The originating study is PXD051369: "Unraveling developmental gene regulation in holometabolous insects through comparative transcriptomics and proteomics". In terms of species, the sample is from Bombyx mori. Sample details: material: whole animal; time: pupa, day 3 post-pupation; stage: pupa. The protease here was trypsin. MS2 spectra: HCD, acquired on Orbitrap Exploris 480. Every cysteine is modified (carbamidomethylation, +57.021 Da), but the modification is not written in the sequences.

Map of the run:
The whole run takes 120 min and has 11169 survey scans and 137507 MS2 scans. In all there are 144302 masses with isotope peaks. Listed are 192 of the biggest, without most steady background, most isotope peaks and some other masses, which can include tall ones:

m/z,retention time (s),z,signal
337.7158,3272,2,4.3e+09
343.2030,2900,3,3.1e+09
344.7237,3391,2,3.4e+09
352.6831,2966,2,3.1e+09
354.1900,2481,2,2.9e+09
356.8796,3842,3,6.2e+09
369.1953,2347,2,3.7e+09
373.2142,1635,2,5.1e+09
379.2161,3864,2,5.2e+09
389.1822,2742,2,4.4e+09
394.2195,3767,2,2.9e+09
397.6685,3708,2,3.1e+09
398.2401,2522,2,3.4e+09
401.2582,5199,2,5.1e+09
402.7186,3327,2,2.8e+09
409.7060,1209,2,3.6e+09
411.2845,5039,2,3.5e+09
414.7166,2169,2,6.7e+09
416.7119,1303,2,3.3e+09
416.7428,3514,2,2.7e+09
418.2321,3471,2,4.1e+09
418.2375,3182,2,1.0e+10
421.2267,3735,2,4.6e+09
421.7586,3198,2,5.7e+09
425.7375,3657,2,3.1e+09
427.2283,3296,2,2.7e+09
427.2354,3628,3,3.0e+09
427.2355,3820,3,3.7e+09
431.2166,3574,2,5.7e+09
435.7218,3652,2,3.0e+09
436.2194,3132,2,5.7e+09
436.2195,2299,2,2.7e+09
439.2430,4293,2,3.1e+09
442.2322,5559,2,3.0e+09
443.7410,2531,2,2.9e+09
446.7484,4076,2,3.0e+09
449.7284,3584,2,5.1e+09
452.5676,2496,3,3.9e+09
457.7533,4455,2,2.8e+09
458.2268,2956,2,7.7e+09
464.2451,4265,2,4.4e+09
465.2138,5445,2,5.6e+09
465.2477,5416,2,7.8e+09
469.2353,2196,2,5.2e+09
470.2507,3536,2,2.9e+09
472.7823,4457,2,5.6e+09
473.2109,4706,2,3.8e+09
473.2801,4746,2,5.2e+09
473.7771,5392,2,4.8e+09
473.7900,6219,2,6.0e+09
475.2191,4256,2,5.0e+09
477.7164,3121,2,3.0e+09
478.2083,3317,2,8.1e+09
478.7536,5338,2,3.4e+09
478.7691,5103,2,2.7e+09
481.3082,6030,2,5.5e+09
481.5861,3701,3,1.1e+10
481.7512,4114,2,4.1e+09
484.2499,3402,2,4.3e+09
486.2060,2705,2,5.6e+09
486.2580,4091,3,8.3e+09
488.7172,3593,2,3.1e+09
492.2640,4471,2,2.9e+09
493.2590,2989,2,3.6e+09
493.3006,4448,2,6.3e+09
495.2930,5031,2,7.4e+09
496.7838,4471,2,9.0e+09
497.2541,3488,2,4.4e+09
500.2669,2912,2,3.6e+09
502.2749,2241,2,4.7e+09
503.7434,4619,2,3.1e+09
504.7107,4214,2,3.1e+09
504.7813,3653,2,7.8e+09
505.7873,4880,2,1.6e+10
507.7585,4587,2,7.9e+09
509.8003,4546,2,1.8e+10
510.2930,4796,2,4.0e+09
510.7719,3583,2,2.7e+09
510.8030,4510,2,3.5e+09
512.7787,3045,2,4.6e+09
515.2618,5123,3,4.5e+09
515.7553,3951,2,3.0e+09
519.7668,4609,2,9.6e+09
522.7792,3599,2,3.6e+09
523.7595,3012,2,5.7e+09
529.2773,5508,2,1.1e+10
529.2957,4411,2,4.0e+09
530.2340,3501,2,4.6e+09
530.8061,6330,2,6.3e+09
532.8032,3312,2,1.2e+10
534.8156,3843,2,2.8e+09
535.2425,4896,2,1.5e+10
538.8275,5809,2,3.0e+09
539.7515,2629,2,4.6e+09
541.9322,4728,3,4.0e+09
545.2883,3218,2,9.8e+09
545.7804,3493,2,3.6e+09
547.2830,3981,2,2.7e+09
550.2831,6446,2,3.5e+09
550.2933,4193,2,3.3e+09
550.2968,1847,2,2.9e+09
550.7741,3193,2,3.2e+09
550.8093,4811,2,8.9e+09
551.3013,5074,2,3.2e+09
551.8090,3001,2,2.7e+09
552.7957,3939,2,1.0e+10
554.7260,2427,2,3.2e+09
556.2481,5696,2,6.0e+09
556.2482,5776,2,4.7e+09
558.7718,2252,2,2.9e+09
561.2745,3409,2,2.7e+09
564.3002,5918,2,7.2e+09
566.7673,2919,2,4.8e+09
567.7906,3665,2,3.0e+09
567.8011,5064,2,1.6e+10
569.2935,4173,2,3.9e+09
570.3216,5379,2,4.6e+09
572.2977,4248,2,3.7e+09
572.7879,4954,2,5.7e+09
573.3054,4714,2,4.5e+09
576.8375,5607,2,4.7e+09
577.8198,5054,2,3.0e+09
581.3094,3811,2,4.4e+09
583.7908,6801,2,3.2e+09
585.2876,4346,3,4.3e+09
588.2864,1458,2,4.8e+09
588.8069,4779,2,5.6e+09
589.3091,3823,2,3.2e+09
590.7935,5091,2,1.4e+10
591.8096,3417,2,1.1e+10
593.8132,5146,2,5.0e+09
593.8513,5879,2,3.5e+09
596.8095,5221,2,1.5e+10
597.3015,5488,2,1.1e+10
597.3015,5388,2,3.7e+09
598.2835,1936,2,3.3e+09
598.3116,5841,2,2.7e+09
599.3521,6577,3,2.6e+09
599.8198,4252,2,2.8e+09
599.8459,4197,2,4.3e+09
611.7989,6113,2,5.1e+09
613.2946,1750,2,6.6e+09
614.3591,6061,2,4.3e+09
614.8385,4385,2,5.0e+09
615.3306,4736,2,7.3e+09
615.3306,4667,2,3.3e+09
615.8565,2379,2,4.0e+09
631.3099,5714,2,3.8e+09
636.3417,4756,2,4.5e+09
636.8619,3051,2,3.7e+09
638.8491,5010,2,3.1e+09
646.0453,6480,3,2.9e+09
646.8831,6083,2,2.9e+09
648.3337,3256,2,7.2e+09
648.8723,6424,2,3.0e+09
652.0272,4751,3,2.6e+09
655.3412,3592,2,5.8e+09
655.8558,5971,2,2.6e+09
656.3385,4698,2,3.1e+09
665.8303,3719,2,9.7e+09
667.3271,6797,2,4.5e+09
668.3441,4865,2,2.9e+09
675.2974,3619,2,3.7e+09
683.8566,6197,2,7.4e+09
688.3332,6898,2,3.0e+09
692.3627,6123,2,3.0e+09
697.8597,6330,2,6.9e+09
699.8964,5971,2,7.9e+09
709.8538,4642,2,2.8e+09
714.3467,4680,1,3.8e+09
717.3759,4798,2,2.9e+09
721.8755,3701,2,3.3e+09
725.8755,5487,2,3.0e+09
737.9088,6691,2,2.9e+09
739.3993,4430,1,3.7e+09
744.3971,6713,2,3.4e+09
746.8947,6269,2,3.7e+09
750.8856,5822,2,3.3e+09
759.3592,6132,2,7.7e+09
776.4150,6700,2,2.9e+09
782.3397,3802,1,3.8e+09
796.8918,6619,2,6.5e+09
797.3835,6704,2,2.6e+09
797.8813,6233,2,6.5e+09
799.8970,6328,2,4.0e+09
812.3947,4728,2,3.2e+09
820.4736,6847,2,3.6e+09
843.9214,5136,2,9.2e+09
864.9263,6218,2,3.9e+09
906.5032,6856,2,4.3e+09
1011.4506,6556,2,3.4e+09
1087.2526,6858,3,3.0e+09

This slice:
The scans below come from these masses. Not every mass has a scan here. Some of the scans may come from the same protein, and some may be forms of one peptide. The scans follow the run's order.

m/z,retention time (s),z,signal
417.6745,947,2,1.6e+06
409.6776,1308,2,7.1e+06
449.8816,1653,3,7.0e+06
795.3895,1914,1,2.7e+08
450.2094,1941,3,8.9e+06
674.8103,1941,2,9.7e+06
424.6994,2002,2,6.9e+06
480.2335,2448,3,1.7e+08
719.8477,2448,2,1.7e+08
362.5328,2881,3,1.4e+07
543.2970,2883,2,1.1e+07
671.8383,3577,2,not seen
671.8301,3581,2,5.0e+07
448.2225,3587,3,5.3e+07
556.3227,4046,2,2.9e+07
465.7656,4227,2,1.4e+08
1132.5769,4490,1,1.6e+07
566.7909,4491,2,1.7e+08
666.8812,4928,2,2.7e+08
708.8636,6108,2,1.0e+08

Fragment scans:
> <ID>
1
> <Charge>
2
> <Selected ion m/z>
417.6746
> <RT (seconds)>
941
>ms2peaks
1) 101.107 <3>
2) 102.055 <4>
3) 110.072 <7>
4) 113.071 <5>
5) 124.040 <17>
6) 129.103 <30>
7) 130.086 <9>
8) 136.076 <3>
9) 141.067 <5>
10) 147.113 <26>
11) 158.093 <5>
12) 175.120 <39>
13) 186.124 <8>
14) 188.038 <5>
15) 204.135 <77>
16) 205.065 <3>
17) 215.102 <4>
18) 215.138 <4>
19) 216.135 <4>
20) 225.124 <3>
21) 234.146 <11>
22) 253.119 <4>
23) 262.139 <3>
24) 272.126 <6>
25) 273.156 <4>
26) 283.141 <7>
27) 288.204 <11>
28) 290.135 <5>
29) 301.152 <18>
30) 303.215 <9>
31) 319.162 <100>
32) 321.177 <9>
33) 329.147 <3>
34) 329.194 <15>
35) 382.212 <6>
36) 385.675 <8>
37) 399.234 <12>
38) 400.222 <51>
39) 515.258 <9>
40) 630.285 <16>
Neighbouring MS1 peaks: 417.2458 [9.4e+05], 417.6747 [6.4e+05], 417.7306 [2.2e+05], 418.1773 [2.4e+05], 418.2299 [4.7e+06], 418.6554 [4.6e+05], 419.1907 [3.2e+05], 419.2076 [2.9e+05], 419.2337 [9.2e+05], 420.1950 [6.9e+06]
What each peak is: imm. E at 102.06 | b(2)-CH4SO at 141.07 | y(1)-NH3 at 158.09 | y(1) at 175.12 | b(2) at 205.07 | y(3) at 329.19 | parent-CH4SO 2+ at 385.68 | y(5) at 515.26 | y(6) at 630.29
Hits:
1. GM(+15.99)DGEPGR, 98%
Protein: Collagen IV NC1 domain-containing protein (A0A8R2LTC3)

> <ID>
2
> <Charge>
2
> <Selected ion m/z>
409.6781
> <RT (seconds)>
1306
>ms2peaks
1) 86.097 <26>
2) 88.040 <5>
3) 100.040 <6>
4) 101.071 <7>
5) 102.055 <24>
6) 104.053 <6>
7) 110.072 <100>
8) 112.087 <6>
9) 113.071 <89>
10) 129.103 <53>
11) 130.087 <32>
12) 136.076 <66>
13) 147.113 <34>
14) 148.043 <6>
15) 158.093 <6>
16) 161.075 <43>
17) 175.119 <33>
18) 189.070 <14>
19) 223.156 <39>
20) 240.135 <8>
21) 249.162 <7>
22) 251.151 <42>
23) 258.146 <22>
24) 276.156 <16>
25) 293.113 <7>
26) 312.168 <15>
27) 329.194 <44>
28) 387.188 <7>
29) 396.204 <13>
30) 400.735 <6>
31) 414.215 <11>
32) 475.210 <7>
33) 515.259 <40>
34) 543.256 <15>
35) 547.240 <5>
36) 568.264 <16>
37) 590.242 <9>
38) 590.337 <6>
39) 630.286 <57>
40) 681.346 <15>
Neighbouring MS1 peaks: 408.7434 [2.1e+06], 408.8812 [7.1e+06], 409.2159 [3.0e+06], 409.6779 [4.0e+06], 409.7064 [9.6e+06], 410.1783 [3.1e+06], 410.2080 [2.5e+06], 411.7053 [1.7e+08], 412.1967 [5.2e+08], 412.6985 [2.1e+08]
Against scan 1, the neutral mass is about 15.99 Da lighter. Recurring here: that scan's y(1), y(3), y(5) and y(6). Moved by the same mass: scan 1's b(2) to 189.07.
What each peak is: imm. D at 88.04 | imm. E at 102.06 | imm. M at 104.05 | imm. R-NH3 at 112.09 | y(1)-NH3 at 158.09 | a(2) at 161.08 | y(1) at 175.12 | b(2) at 189.07 | y(3)-NH3 at 312.17 | y(3) at 329.19 | y(5) at 515.26 | y(6) at 630.29
Hits:
1. GMDGEPGR, 99%
Protein: Collagen IV NC1 domain-containing protein (A0A8R2LTC3)

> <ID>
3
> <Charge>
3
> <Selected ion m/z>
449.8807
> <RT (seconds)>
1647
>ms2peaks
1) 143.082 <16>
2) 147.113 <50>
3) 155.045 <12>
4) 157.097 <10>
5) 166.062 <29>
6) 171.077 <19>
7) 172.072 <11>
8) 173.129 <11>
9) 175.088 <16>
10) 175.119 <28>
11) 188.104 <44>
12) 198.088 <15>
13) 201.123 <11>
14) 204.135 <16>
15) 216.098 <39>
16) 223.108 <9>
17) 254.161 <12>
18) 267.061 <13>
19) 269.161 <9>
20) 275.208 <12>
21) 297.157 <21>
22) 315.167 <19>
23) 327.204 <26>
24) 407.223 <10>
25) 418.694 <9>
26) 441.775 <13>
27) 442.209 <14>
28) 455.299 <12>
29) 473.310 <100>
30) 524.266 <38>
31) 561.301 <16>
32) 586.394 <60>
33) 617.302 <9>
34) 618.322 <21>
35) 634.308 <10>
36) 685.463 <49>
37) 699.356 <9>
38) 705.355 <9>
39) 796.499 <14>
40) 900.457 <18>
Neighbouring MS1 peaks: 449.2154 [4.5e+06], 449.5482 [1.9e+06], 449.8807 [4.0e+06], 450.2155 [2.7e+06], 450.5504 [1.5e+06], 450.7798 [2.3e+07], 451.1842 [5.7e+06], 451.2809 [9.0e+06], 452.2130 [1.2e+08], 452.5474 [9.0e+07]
What each peak is: y(1) at 147.11 | b(2)-NH3 at 155.05 | b(2) at 172.07 | y(2) at 204.14 | y(3)-NH3 at 315.17 | y(9) 2+ at 524.27 | y(11) 2+ at 617.30 | y(8) at 900.46
Hits:
1. NGEFPERGEQGK, 90%
Protein: Collagen IV NC1 domain-containing protein (A0A8R2LTC3)

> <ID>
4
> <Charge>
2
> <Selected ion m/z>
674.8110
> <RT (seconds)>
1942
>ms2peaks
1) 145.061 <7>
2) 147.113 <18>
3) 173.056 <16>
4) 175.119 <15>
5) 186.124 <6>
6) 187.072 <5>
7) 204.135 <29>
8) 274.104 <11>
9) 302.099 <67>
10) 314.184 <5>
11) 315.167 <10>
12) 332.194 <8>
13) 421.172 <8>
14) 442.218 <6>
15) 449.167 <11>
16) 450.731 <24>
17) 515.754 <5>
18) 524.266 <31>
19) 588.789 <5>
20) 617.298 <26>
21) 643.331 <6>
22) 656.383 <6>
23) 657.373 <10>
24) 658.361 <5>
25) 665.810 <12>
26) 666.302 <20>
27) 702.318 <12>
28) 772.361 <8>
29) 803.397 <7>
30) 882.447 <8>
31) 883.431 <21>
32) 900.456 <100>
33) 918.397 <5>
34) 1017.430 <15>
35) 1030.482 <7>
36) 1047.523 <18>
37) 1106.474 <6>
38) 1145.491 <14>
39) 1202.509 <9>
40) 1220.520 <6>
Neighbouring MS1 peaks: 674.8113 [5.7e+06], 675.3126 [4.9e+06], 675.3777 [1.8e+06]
Against scan 3, this peptide measures about 0.99 Da heavier. The peaks in common include that scan's y(1), y(2), y(8), y(9) 2+ and y(11) 2+. Shifted by that mass: scan 3's b(2) to 173.06.
What each peak is: a(2) at 145.06 | y(1) at 147.11 | b(2) at 173.06 | y(2)-H2O at 186.12 | GE internal at 187.07 | y(2) at 204.14 | a(3) at 274.10 | b(3) at 302.10 | y(3)-H2O at 314.18 | y(3)-NH3 at 315.17 | y(3) at 332.19 | a(4) at 421.17 | y(8)-NH3 2+ at 442.22 | b(4) at 449.17 | y(8) 2+ at 450.73 | y(9)-NH3 2+ at 515.75 | y(9) 2+ at 524.27 | y(10) 2+ at 588.79 | y(11) 2+ at 617.30 | parent-H2O 2+ at 665.81 | parent-NH3 2+ at 666.30 | y(7) at 803.40 | y(8)-H2O at 882.45 | y(8)-NH3 at 883.43 | y(8) at 900.46 | b(9) at 1017.43 | y(9) at 1047.52 | b(10) at 1145.49 | b(11) at 1202.51
Hits:
1. N(+0.98)GEFPERGEQGK, 99%
Protein: Collagen IV NC1 domain-containing protein (A0A8R2LTC3)

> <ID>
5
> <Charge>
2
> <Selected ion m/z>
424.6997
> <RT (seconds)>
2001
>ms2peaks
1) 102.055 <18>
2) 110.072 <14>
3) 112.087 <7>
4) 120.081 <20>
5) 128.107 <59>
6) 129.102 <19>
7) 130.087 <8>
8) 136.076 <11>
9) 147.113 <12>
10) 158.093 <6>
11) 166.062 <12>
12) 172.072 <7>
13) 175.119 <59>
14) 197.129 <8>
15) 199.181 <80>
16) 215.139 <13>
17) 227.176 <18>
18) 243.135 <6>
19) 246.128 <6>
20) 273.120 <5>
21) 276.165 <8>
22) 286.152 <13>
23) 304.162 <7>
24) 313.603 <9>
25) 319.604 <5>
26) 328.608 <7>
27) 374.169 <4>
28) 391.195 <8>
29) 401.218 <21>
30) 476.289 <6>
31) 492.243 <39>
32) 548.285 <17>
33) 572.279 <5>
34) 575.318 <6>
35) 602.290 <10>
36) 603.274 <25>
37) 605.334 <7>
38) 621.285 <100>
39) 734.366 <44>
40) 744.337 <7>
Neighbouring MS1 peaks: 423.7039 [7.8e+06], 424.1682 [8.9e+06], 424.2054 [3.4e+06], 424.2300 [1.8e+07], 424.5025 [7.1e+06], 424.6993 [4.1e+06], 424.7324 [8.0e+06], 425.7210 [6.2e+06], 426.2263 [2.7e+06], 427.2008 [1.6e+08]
What each peak is: imm. E at 102.06 | imm. R-NH3 at 112.09 | imm. F at 120.08 | y(1)-NH3 at 158.09 | b(2) at 172.07 | y(1) at 175.12 | a(3) at 273.12 | y(2)-H2O at 286.15 | y(2) at 304.16 | EFP internal at 374.17 | y(3) at 401.22 | y(4) at 548.29
Hits:
1. NGEFPER, 85%
2. something unlisted, 15%
Protein: Collagen IV NC1 domain-containing protein (A0A8R2LTC3)

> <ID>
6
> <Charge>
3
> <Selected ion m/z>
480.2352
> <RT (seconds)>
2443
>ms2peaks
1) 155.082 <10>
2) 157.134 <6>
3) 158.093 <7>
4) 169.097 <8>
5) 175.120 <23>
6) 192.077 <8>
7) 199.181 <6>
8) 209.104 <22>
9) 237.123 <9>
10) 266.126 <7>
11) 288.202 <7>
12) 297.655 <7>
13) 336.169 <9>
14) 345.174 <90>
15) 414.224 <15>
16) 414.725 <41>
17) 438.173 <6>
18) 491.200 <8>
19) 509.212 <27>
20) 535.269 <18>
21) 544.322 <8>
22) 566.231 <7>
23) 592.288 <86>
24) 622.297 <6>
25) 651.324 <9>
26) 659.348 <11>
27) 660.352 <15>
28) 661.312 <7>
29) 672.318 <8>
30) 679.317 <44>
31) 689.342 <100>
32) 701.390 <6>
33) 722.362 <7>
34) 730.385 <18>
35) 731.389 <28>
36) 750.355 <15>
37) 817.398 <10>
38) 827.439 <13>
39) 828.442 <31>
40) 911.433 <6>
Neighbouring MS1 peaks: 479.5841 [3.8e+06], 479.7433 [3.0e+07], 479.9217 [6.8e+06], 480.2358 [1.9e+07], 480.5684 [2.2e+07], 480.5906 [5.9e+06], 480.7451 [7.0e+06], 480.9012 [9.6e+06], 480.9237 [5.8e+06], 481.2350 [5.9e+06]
What each peak is: PG internal at 155.08 | y(1)-NH3 at 158.09 | AP internal at 169.10 | y(1) at 175.12 | b(2) at 209.10 | b(3) at 266.13 | y(2) at 288.20 | y(6)-H2O 2+ at 336.17 | y(6) 2+ at 345.17 | HGQD internal at 438.17 | b(5)-H2O at 491.20 | b(5) at 509.21 | y(4) at 535.27 | y(5) at 592.29 | b(6) at 622.30 | a(7) at 651.32 | b(7)-H2O at 661.31 | y(6)-NH3 at 672.32 | b(7) at 679.32 | y(6) at 689.34 | a(8) at 722.36 | b(8) at 750.36 | y(8) at 817.40
Hits:
1. AHGQDLGAPGSCLR, 99%
Protein: Collagen IV NC1 domain-containing protein (A0A8R2LTC3)
Apparently also in the isolation window: MPADQLGAR/2 at m/z 479.74, with y(5) at 544.32 | y(6) at 659.35 | y(7) at 730.39 | y(8) at 827.44

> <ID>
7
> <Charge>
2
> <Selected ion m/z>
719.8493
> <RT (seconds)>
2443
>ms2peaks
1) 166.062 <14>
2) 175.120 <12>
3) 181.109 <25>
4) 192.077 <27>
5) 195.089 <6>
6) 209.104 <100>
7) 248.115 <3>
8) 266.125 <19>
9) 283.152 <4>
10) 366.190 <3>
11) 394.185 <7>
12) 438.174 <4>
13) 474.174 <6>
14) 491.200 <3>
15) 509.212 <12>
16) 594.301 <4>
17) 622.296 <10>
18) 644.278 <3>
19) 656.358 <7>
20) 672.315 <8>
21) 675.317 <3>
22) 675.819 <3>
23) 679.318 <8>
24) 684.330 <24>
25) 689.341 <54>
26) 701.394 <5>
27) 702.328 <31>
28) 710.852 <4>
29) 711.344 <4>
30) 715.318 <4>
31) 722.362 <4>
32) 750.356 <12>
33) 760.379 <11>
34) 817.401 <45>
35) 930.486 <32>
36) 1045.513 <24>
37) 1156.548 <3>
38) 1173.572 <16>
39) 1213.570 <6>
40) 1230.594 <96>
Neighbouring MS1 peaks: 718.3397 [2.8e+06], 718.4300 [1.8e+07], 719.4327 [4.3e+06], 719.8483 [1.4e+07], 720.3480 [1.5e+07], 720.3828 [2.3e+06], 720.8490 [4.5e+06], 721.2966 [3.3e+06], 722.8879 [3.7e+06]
The same neutral mass as scan 6, at another charge and at about the same time. The peaks in common include scan 6's b(3), b(5), b(6), b(7), b(8), y(1), y(6) and y(8).
What each peak is: y(1) at 175.12 | a(2) at 181.11 | HG internal at 195.09 | b(2) at 209.10 | b(3)-H2O at 248.12 | b(3) at 266.13 | a(4) at 366.19 | b(4) at 394.19 | HGQD internal at 438.17 | b(5)-H2O at 491.20 | b(5) at 509.21 | a(6) at 594.30 | b(6) at 622.30 | y(6)-NH3 at 672.32 | y(13)-NH3 2+ at 675.82 | b(7) at 679.32 | y(13) 2+ at 684.33 | y(6) at 689.34 | a(8) at 722.36 | b(8) at 750.36 | y(7) at 760.38 | y(8) at 817.40 | y(9) at 930.49 | y(10) at 1045.51 | y(11)-NH3 at 1156.55 | y(11) at 1173.57 | y(12)-NH3 at 1213.57 | y(12) at 1230.59
Hits:
1. AHGQDLGAPGSCLR, 99%
Protein: Collagen IV NC1 domain-containing protein (A0A8R2LTC3)

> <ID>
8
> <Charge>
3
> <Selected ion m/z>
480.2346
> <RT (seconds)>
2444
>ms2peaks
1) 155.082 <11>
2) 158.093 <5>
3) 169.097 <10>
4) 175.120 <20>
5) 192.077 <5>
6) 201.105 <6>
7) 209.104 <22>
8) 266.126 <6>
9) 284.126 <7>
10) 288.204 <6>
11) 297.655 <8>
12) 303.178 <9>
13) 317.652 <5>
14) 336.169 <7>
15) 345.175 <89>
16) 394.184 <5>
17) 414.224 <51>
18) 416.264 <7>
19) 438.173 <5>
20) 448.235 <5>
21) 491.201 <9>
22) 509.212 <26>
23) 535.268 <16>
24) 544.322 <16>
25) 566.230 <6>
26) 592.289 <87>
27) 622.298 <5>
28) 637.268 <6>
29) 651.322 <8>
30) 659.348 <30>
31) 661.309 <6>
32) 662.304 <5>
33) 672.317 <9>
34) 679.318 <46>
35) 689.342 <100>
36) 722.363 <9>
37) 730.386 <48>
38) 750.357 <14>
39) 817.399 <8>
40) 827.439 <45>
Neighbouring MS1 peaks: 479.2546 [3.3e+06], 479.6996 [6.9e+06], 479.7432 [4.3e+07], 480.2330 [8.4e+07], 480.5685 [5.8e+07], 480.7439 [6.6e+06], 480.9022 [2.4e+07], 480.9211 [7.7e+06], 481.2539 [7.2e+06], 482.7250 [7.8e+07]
Same precursor as scan 6 and at about the same time. Shared peaks include that scan's b(8), y(1), y(2), y(4), y(5), y(6), y(6) 2+ and y(8).
What each peak is: PG internal at 155.08 | y(1)-NH3 at 158.09 | AP internal at 169.10 | y(1) at 175.12 | b(2) at 209.10 | b(3) at 266.13 | y(2) at 288.20 | y(6)-H2O 2+ at 336.17 | y(6) 2+ at 345.18 | b(4) at 394.18 | HGQD internal at 438.17 | y(3) at 448.24 | b(5)-H2O at 491.20 | b(5) at 509.21 | y(4) at 535.27 | y(5) at 592.29 | b(6) at 622.30 | a(7) at 651.32 | b(7)-H2O at 661.31 | y(6)-NH3 at 672.32 | b(7) at 679.32 | y(6) at 689.34 | a(8) at 722.36 | b(8) at 750.36 | y(8) at 817.40
Hits:
1. AHGQDLGAPGSCLR, 99%
Protein: Collagen IV NC1 domain-containing protein (A0A8R2LTC3)
Apparently also in the isolation window: MPADQLGAR/2 at m/z 479.74, with y(3) at 303.18 | y(4) at 416.26 | y(5) at 544.32 | y(6) at 659.35 | y(7) at 730.39 | y(8) at 827.44

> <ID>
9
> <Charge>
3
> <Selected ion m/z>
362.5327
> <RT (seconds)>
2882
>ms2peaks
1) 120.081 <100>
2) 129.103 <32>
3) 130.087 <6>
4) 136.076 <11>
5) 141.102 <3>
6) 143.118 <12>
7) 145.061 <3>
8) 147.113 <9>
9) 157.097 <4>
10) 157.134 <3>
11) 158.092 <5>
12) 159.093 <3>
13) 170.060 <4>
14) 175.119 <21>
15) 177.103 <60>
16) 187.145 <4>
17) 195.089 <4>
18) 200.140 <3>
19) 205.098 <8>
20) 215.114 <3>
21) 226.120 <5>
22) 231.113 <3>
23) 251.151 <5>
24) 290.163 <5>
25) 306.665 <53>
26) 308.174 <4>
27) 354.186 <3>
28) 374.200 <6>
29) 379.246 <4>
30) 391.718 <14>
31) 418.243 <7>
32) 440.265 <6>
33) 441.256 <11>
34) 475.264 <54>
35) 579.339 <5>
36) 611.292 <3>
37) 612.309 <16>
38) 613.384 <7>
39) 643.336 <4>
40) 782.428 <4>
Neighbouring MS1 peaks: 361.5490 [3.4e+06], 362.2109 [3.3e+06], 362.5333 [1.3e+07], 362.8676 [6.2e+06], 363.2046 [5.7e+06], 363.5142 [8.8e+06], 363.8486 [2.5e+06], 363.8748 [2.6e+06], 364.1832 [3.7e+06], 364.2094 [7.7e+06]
What each peak is: imm. F at 120.08 | VG-CO internal at 129.10 | GS internal at 145.06 | VG internal at 157.10 | y(1)-NH3 at 158.09 | y(1) at 175.12 | a(2) at 177.10 | HG internal at 195.09 | b(2) at 205.10 | y(2)-NH3 at 215.11 | LH internal at 251.15 | y(6) 2+ at 306.67 | GLH internal at 308.17 | y(8) 2+ at 391.72 | y(4) at 418.24 | y(9) 2+ at 441.26 | y(5) at 475.26 | y(8) at 782.43
Hits:
1. GFVGLHGSVGR, 99%
Protein: Collagen IV NC1 domain-containing protein (A0A8R2LTC3)

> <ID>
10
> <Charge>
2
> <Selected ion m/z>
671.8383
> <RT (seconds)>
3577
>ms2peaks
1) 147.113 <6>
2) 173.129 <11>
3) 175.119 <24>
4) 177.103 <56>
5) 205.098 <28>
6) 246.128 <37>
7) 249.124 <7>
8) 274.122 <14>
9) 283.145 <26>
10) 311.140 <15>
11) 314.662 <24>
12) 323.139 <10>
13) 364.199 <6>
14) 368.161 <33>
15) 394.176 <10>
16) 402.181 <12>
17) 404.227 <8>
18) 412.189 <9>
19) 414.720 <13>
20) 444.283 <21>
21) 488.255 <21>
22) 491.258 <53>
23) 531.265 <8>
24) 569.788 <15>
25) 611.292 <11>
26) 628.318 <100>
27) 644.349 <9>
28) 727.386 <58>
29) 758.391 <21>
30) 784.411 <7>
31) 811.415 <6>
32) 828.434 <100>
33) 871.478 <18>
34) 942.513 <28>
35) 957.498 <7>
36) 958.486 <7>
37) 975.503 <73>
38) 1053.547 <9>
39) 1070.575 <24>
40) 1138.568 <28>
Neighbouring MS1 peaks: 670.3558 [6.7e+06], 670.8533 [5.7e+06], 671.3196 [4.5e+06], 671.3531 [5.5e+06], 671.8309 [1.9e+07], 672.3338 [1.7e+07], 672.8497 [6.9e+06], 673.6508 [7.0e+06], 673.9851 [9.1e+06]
What each peak is: y(1) at 175.12 | a(2) at 177.10 | b(2) at 205.10 | FT internal at 249.12 | FY-CO internal at 283.15 | FY internal at 311.14 | y(5) 2+ at 314.66 | y(6) 2+ at 364.20 | b(3) at 368.16 | YFT-H2O internal at 394.18 | y(3) at 404.23 | YFT internal at 412.19 | y(7) 2+ at 414.72 | y(8) 2+ at 488.26 | y(4) at 491.26 | y(9) 2+ at 569.79 | y(5)-NH3 at 611.29 | y(5) at 628.32 | y(6) at 727.39 | y(7)-NH3 at 811.42 | y(7) at 828.43 | y(8)-H2O at 957.50 | y(8) at 975.50 | y(9) at 1138.57
Hits:
1. GFYFTVHSQTR, 90%
Protein: Collagen IV NC1 domain-containing protein (A0A8R2LTC3)

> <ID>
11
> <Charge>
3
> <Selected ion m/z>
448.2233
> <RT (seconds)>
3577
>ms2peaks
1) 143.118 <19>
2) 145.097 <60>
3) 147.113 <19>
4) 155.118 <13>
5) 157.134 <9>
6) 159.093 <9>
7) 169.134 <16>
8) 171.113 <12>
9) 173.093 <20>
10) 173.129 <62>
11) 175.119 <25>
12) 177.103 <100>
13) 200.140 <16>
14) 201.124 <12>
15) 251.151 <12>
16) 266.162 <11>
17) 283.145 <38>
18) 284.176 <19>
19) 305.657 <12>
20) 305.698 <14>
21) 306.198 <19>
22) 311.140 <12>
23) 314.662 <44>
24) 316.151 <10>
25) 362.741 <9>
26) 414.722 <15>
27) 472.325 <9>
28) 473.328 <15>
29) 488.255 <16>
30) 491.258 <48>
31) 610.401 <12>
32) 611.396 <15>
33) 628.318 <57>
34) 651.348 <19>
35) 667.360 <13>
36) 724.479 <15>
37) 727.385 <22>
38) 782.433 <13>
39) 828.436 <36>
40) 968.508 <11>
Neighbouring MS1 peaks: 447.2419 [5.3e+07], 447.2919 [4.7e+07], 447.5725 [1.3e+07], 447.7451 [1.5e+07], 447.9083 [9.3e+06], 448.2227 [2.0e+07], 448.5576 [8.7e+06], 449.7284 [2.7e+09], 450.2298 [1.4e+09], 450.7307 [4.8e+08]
Same neutral mass as scan 10, at another charge and at about the same time. Shared peaks include scan 10's y(1), y(4), y(5), y(5) 2+, y(6), y(7), y(7) 2+ and y(8) 2+.
What each peak is: TV-CO internal at 173.13 | y(1) at 175.12 | a(2) at 177.10 | TV internal at 201.12 | FY-CO internal at 283.15 | y(5)-H2O 2+ at 305.66 | FY internal at 311.14 | y(5) 2+ at 314.66 | y(7) 2+ at 414.72 | y(8) 2+ at 488.26 | y(4) at 491.26 | y(5) at 628.32 | y(6) at 727.39 | y(7) at 828.44
Hits:
1. GFYFTVHSQTR, 99%
Protein: Collagen IV NC1 domain-containing protein (A0A8R2LTC3)

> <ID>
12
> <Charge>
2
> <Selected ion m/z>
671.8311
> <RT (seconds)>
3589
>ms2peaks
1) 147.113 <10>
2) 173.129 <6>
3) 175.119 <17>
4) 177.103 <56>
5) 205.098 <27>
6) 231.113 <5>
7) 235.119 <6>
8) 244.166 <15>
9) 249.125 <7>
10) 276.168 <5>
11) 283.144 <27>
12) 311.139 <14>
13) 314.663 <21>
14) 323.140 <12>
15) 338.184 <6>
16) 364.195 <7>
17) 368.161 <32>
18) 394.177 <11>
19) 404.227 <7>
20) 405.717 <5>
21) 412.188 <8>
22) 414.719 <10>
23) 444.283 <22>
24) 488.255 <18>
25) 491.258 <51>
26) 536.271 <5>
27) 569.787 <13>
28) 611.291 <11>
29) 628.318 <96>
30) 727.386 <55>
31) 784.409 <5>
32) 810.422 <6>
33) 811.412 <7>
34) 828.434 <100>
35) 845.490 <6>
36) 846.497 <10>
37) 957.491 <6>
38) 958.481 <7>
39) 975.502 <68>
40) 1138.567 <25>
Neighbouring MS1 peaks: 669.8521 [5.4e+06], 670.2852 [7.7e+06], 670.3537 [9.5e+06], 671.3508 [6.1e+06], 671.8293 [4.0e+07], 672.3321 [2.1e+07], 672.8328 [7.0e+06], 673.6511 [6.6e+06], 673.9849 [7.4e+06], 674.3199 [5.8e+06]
The same neutral mass as scan 11, at another charge and at about the same time. The peaks in common include scan 11's y(1), y(4), y(5), y(5) 2+, y(6), y(7), y(7) 2+ and y(8) 2+.
What each peak is: y(1) at 175.12 | a(2) at 177.10 | b(2) at 205.10 | FT-H2O internal at 231.11 | FT internal at 249.13 | y(2) at 276.17 | FY-CO internal at 283.14 | FY internal at 311.14 | y(5) 2+ at 314.66 | TVH internal at 338.18 | y(6) 2+ at 364.20 | b(3) at 368.16 | YFT-H2O internal at 394.18 | y(3) at 404.23 | y(7)-H2O 2+ at 405.72 | YFT internal at 412.19 | y(7) 2+ at 414.72 | y(8) 2+ at 488.26 | y(4) at 491.26 | y(9) 2+ at 569.79 | y(5)-NH3 at 611.29 | y(5) at 628.32 | y(6) at 727.39 | y(7)-H2O at 810.42 | y(7)-NH3 at 811.41 | y(7) at 828.43 | y(8)-H2O at 957.49 | y(8)-NH3 at 958.48 | y(8) at 975.50 | y(9) at 1138.57
Hits:
1. GFYFTVHSQTR, 99%
Protein: Collagen IV NC1 domain-containing protein (A0A8R2LTC3)

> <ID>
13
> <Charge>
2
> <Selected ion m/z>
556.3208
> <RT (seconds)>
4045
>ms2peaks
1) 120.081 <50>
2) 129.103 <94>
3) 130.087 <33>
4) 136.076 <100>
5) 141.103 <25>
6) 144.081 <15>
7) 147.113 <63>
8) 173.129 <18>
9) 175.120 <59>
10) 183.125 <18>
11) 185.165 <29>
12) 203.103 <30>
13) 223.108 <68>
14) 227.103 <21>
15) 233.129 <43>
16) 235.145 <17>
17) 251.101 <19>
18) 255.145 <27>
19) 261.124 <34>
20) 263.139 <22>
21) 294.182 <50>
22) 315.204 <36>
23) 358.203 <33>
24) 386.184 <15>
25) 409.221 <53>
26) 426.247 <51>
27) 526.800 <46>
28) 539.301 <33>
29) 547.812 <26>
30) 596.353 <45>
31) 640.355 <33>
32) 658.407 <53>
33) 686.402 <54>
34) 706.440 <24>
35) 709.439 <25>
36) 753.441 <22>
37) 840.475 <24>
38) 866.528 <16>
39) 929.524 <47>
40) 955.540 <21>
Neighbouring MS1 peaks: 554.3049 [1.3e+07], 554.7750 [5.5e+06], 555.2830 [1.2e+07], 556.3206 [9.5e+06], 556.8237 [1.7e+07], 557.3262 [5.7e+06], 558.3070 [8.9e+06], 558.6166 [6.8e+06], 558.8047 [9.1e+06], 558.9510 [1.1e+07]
What each peak is: imm. Y at 136.08 | y(1) at 175.12 | b(1) at 183.13 | y(2)-NH3 at 255.15 | b(3)-NH3 at 386.18 | y(4)-NH3 at 409.22 | y(4) at 426.25 | parent-NH3 2+ at 547.81 | y(6) at 596.35 | a(6) at 658.41 | b(6) at 686.40 | y(7) at 709.44 | b(8) at 840.48 | y(9) at 929.52
Hits:
1. (+26.02)-RGYLGIPGPR, 90%
Protein: Collagen IV NC1 domain-containing protein (A0A8R2LTC3)

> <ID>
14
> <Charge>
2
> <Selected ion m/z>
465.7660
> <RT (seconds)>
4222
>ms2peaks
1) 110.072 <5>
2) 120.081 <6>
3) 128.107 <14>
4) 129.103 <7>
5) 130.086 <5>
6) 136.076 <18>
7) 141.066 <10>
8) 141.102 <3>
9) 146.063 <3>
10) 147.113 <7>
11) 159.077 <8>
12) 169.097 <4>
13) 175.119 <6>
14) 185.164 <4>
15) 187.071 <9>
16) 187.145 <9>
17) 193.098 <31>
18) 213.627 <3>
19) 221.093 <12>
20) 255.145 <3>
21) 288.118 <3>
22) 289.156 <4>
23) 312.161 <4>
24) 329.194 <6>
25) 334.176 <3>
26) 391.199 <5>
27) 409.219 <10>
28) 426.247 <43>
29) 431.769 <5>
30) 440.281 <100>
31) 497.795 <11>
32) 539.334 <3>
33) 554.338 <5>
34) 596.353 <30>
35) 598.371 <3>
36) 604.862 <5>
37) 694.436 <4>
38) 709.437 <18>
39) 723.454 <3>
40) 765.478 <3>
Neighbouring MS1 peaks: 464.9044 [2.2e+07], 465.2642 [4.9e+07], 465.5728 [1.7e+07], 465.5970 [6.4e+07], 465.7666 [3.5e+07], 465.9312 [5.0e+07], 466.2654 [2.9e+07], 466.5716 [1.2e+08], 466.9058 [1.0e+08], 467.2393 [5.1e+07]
What each peak is: imm. Y at 136.08 | y(1) at 175.12 | a(2) at 193.10 | y(4) 2+ at 213.63 | b(2) at 221.09 | y(2)-NH3 at 255.15 | y(3) at 329.19 | b(3) at 334.18 | b(4) at 391.20 | y(4)-NH3 at 409.22 | y(4) at 426.25 | y(5) at 539.33 | y(6) at 596.35 | y(7) at 709.44
Hits:
1. GYLGIPGPR as its M+1 isotope, 99%
Protein: Collagen IV NC1 domain-containing protein (A0A8R2LTC3)

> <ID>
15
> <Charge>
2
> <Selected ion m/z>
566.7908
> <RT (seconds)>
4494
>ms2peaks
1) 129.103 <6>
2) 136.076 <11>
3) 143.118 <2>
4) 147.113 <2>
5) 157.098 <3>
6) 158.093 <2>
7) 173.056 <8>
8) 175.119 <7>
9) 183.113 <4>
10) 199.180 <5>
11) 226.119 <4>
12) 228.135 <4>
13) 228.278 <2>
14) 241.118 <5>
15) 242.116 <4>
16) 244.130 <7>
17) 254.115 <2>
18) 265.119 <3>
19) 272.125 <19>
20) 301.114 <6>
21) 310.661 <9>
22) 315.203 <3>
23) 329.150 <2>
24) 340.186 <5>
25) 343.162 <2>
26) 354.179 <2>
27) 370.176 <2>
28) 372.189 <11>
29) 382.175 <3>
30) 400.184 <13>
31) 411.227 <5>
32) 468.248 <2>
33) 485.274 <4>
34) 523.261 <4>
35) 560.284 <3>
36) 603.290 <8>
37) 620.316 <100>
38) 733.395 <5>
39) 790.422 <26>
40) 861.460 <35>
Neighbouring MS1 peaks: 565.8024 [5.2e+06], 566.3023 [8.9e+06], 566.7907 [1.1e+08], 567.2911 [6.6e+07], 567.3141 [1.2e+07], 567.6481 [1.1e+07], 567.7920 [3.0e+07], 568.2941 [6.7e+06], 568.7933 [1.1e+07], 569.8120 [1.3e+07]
What each peak is: GV-CO internal at 129.10 | GV internal at 157.10 | y(1)-NH3 at 158.09 | b(2) at 173.06 | y(1) at 175.12 | GVA internal at 228.14 | PGS internal at 242.12 | a(3) at 244.13 | b(3)-H2O at 254.12 | b(3) at 272.13 | y(6) 2+ at 310.66 | b(4) at 343.16 | a(5) at 372.19 | b(5)-H2O at 382.18 | b(5) at 400.18 | y(5) at 523.26 | y(6)-NH3 at 603.29 | y(6) at 620.32 | y(7) at 733.40 | y(8) at 790.42 | y(9) at 861.46
Hits:
1. DGVAGIPGSFGR, 99%
Protein: Collagen IV NC1 domain-containing protein (A0A8R2LTC3)

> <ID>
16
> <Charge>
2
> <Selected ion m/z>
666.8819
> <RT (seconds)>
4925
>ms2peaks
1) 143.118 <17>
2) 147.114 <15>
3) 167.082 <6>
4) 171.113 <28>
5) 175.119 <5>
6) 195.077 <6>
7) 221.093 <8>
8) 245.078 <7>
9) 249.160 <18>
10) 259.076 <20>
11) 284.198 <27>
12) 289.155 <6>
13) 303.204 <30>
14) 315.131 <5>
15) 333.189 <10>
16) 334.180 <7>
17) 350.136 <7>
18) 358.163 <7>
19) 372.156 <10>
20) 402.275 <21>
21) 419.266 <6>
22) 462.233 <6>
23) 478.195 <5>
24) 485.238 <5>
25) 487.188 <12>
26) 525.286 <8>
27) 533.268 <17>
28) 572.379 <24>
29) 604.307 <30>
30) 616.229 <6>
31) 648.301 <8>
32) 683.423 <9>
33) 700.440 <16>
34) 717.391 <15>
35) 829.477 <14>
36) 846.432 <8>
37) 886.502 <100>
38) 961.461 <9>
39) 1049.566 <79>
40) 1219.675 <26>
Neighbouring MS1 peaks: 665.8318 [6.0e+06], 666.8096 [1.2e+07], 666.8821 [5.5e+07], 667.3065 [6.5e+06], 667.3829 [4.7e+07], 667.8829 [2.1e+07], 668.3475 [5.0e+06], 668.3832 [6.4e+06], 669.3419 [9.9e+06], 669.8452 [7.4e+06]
What each peak is: a(2) at 143.12 | y(1) at 147.11 | b(2) at 171.11 | YG internal at 221.09 | b(3) at 284.20 | y(3) at 303.20 | GEQ internal at 315.13 | GIY internal at 334.18 | YGE internal at 350.14 | GEQG internal at 372.16 | y(4) at 402.28 | YGEQ internal at 478.20 | y(10) 2+ at 525.29 | y(6) at 572.38 | y(7) at 700.44 | y(8) at 829.48 | y(9) at 886.50 | y(10) at 1049.57 | y(12) at 1219.68
Hits:
1. IGIYGEQGLVGVK, 99%
Protein: Collagen IV NC1 domain-containing protein (A0A8R2LTC3)

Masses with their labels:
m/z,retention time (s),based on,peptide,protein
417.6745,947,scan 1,GM(+15.99)DGEPGR,Collagen IV NC1 domain-containing protein (A0A8R2LTC3)
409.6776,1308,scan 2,GMDGEPGR,Collagen IV NC1 domain-containing protein (A0A8R2LTC3)
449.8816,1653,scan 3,NGEFPERGEQGK,Collagen IV NC1 domain-containing protein (A0A8R2LTC3)
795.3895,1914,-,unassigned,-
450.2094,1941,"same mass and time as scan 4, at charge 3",N(+0.98)GEFPERGEQGK,Collagen IV NC1 domain-containing protein (A0A8R2LTC3)
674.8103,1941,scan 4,N(+0.98)GEFPERGEQGK,Collagen IV NC1 domain-containing protein (A0A8R2LTC3)
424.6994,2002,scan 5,NGEFPER,Collagen IV NC1 domain-containing protein (A0A8R2LTC3)
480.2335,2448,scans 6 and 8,AHGQDLGAPGSCLR,Collagen IV NC1 domain-containing protein (A0A8R2LTC3)
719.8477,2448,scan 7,AHGQDLGAPGSCLR,Collagen IV NC1 domain-containing protein (A0A8R2LTC3)
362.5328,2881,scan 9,GFVGLHGSVGR,Collagen IV NC1 domain-containing protein (A0A8R2LTC3)
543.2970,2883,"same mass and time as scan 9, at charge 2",GFVGLHGSVGR,Collagen IV NC1 domain-containing protein (A0A8R2LTC3)
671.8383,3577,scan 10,GFYFTVHSQTR,Collagen IV NC1 domain-containing protein (A0A8R2LTC3)
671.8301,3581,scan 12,GFYFTVHSQTR,Collagen IV NC1 domain-containing protein (A0A8R2LTC3)
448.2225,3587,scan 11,GFYFTVHSQTR,Collagen IV NC1 domain-containing protein (A0A8R2LTC3)
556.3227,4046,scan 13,(+26.02)-RGYLGIPGPR,Collagen IV NC1 domain-containing protein (A0A8R2LTC3)
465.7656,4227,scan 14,GYLGIPGPR as its M+1 isotope,Collagen IV NC1 domain-containing protein (A0A8R2LTC3)
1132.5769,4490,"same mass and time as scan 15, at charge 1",DGVAGIPGSFGR,Collagen IV NC1 domain-containing protein (A0A8R2LTC3)
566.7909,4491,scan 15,DGVAGIPGSFGR,Collagen IV NC1 domain-containing protein (A0A8R2LTC3)
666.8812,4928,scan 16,IGIYGEQGLVGVK,Collagen IV NC1 domain-containing protein (A0A8R2LTC3)
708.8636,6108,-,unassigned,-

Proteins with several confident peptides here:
- Scans 1, 2, 3, 4, 5, 6, 7, 8, 9, 10, 11, 12, 13, 14, 15 and 16: 10 peptides of Collagen IV NC1 domain-containing protein (A0A8R2LTC3). These scans cover residues 1153-1160, 1267-1278, 1332-1341, 1393-1405, 1455-1466, 1504-1514, 1529-1539 and 1566-1579 of its 1806 residues.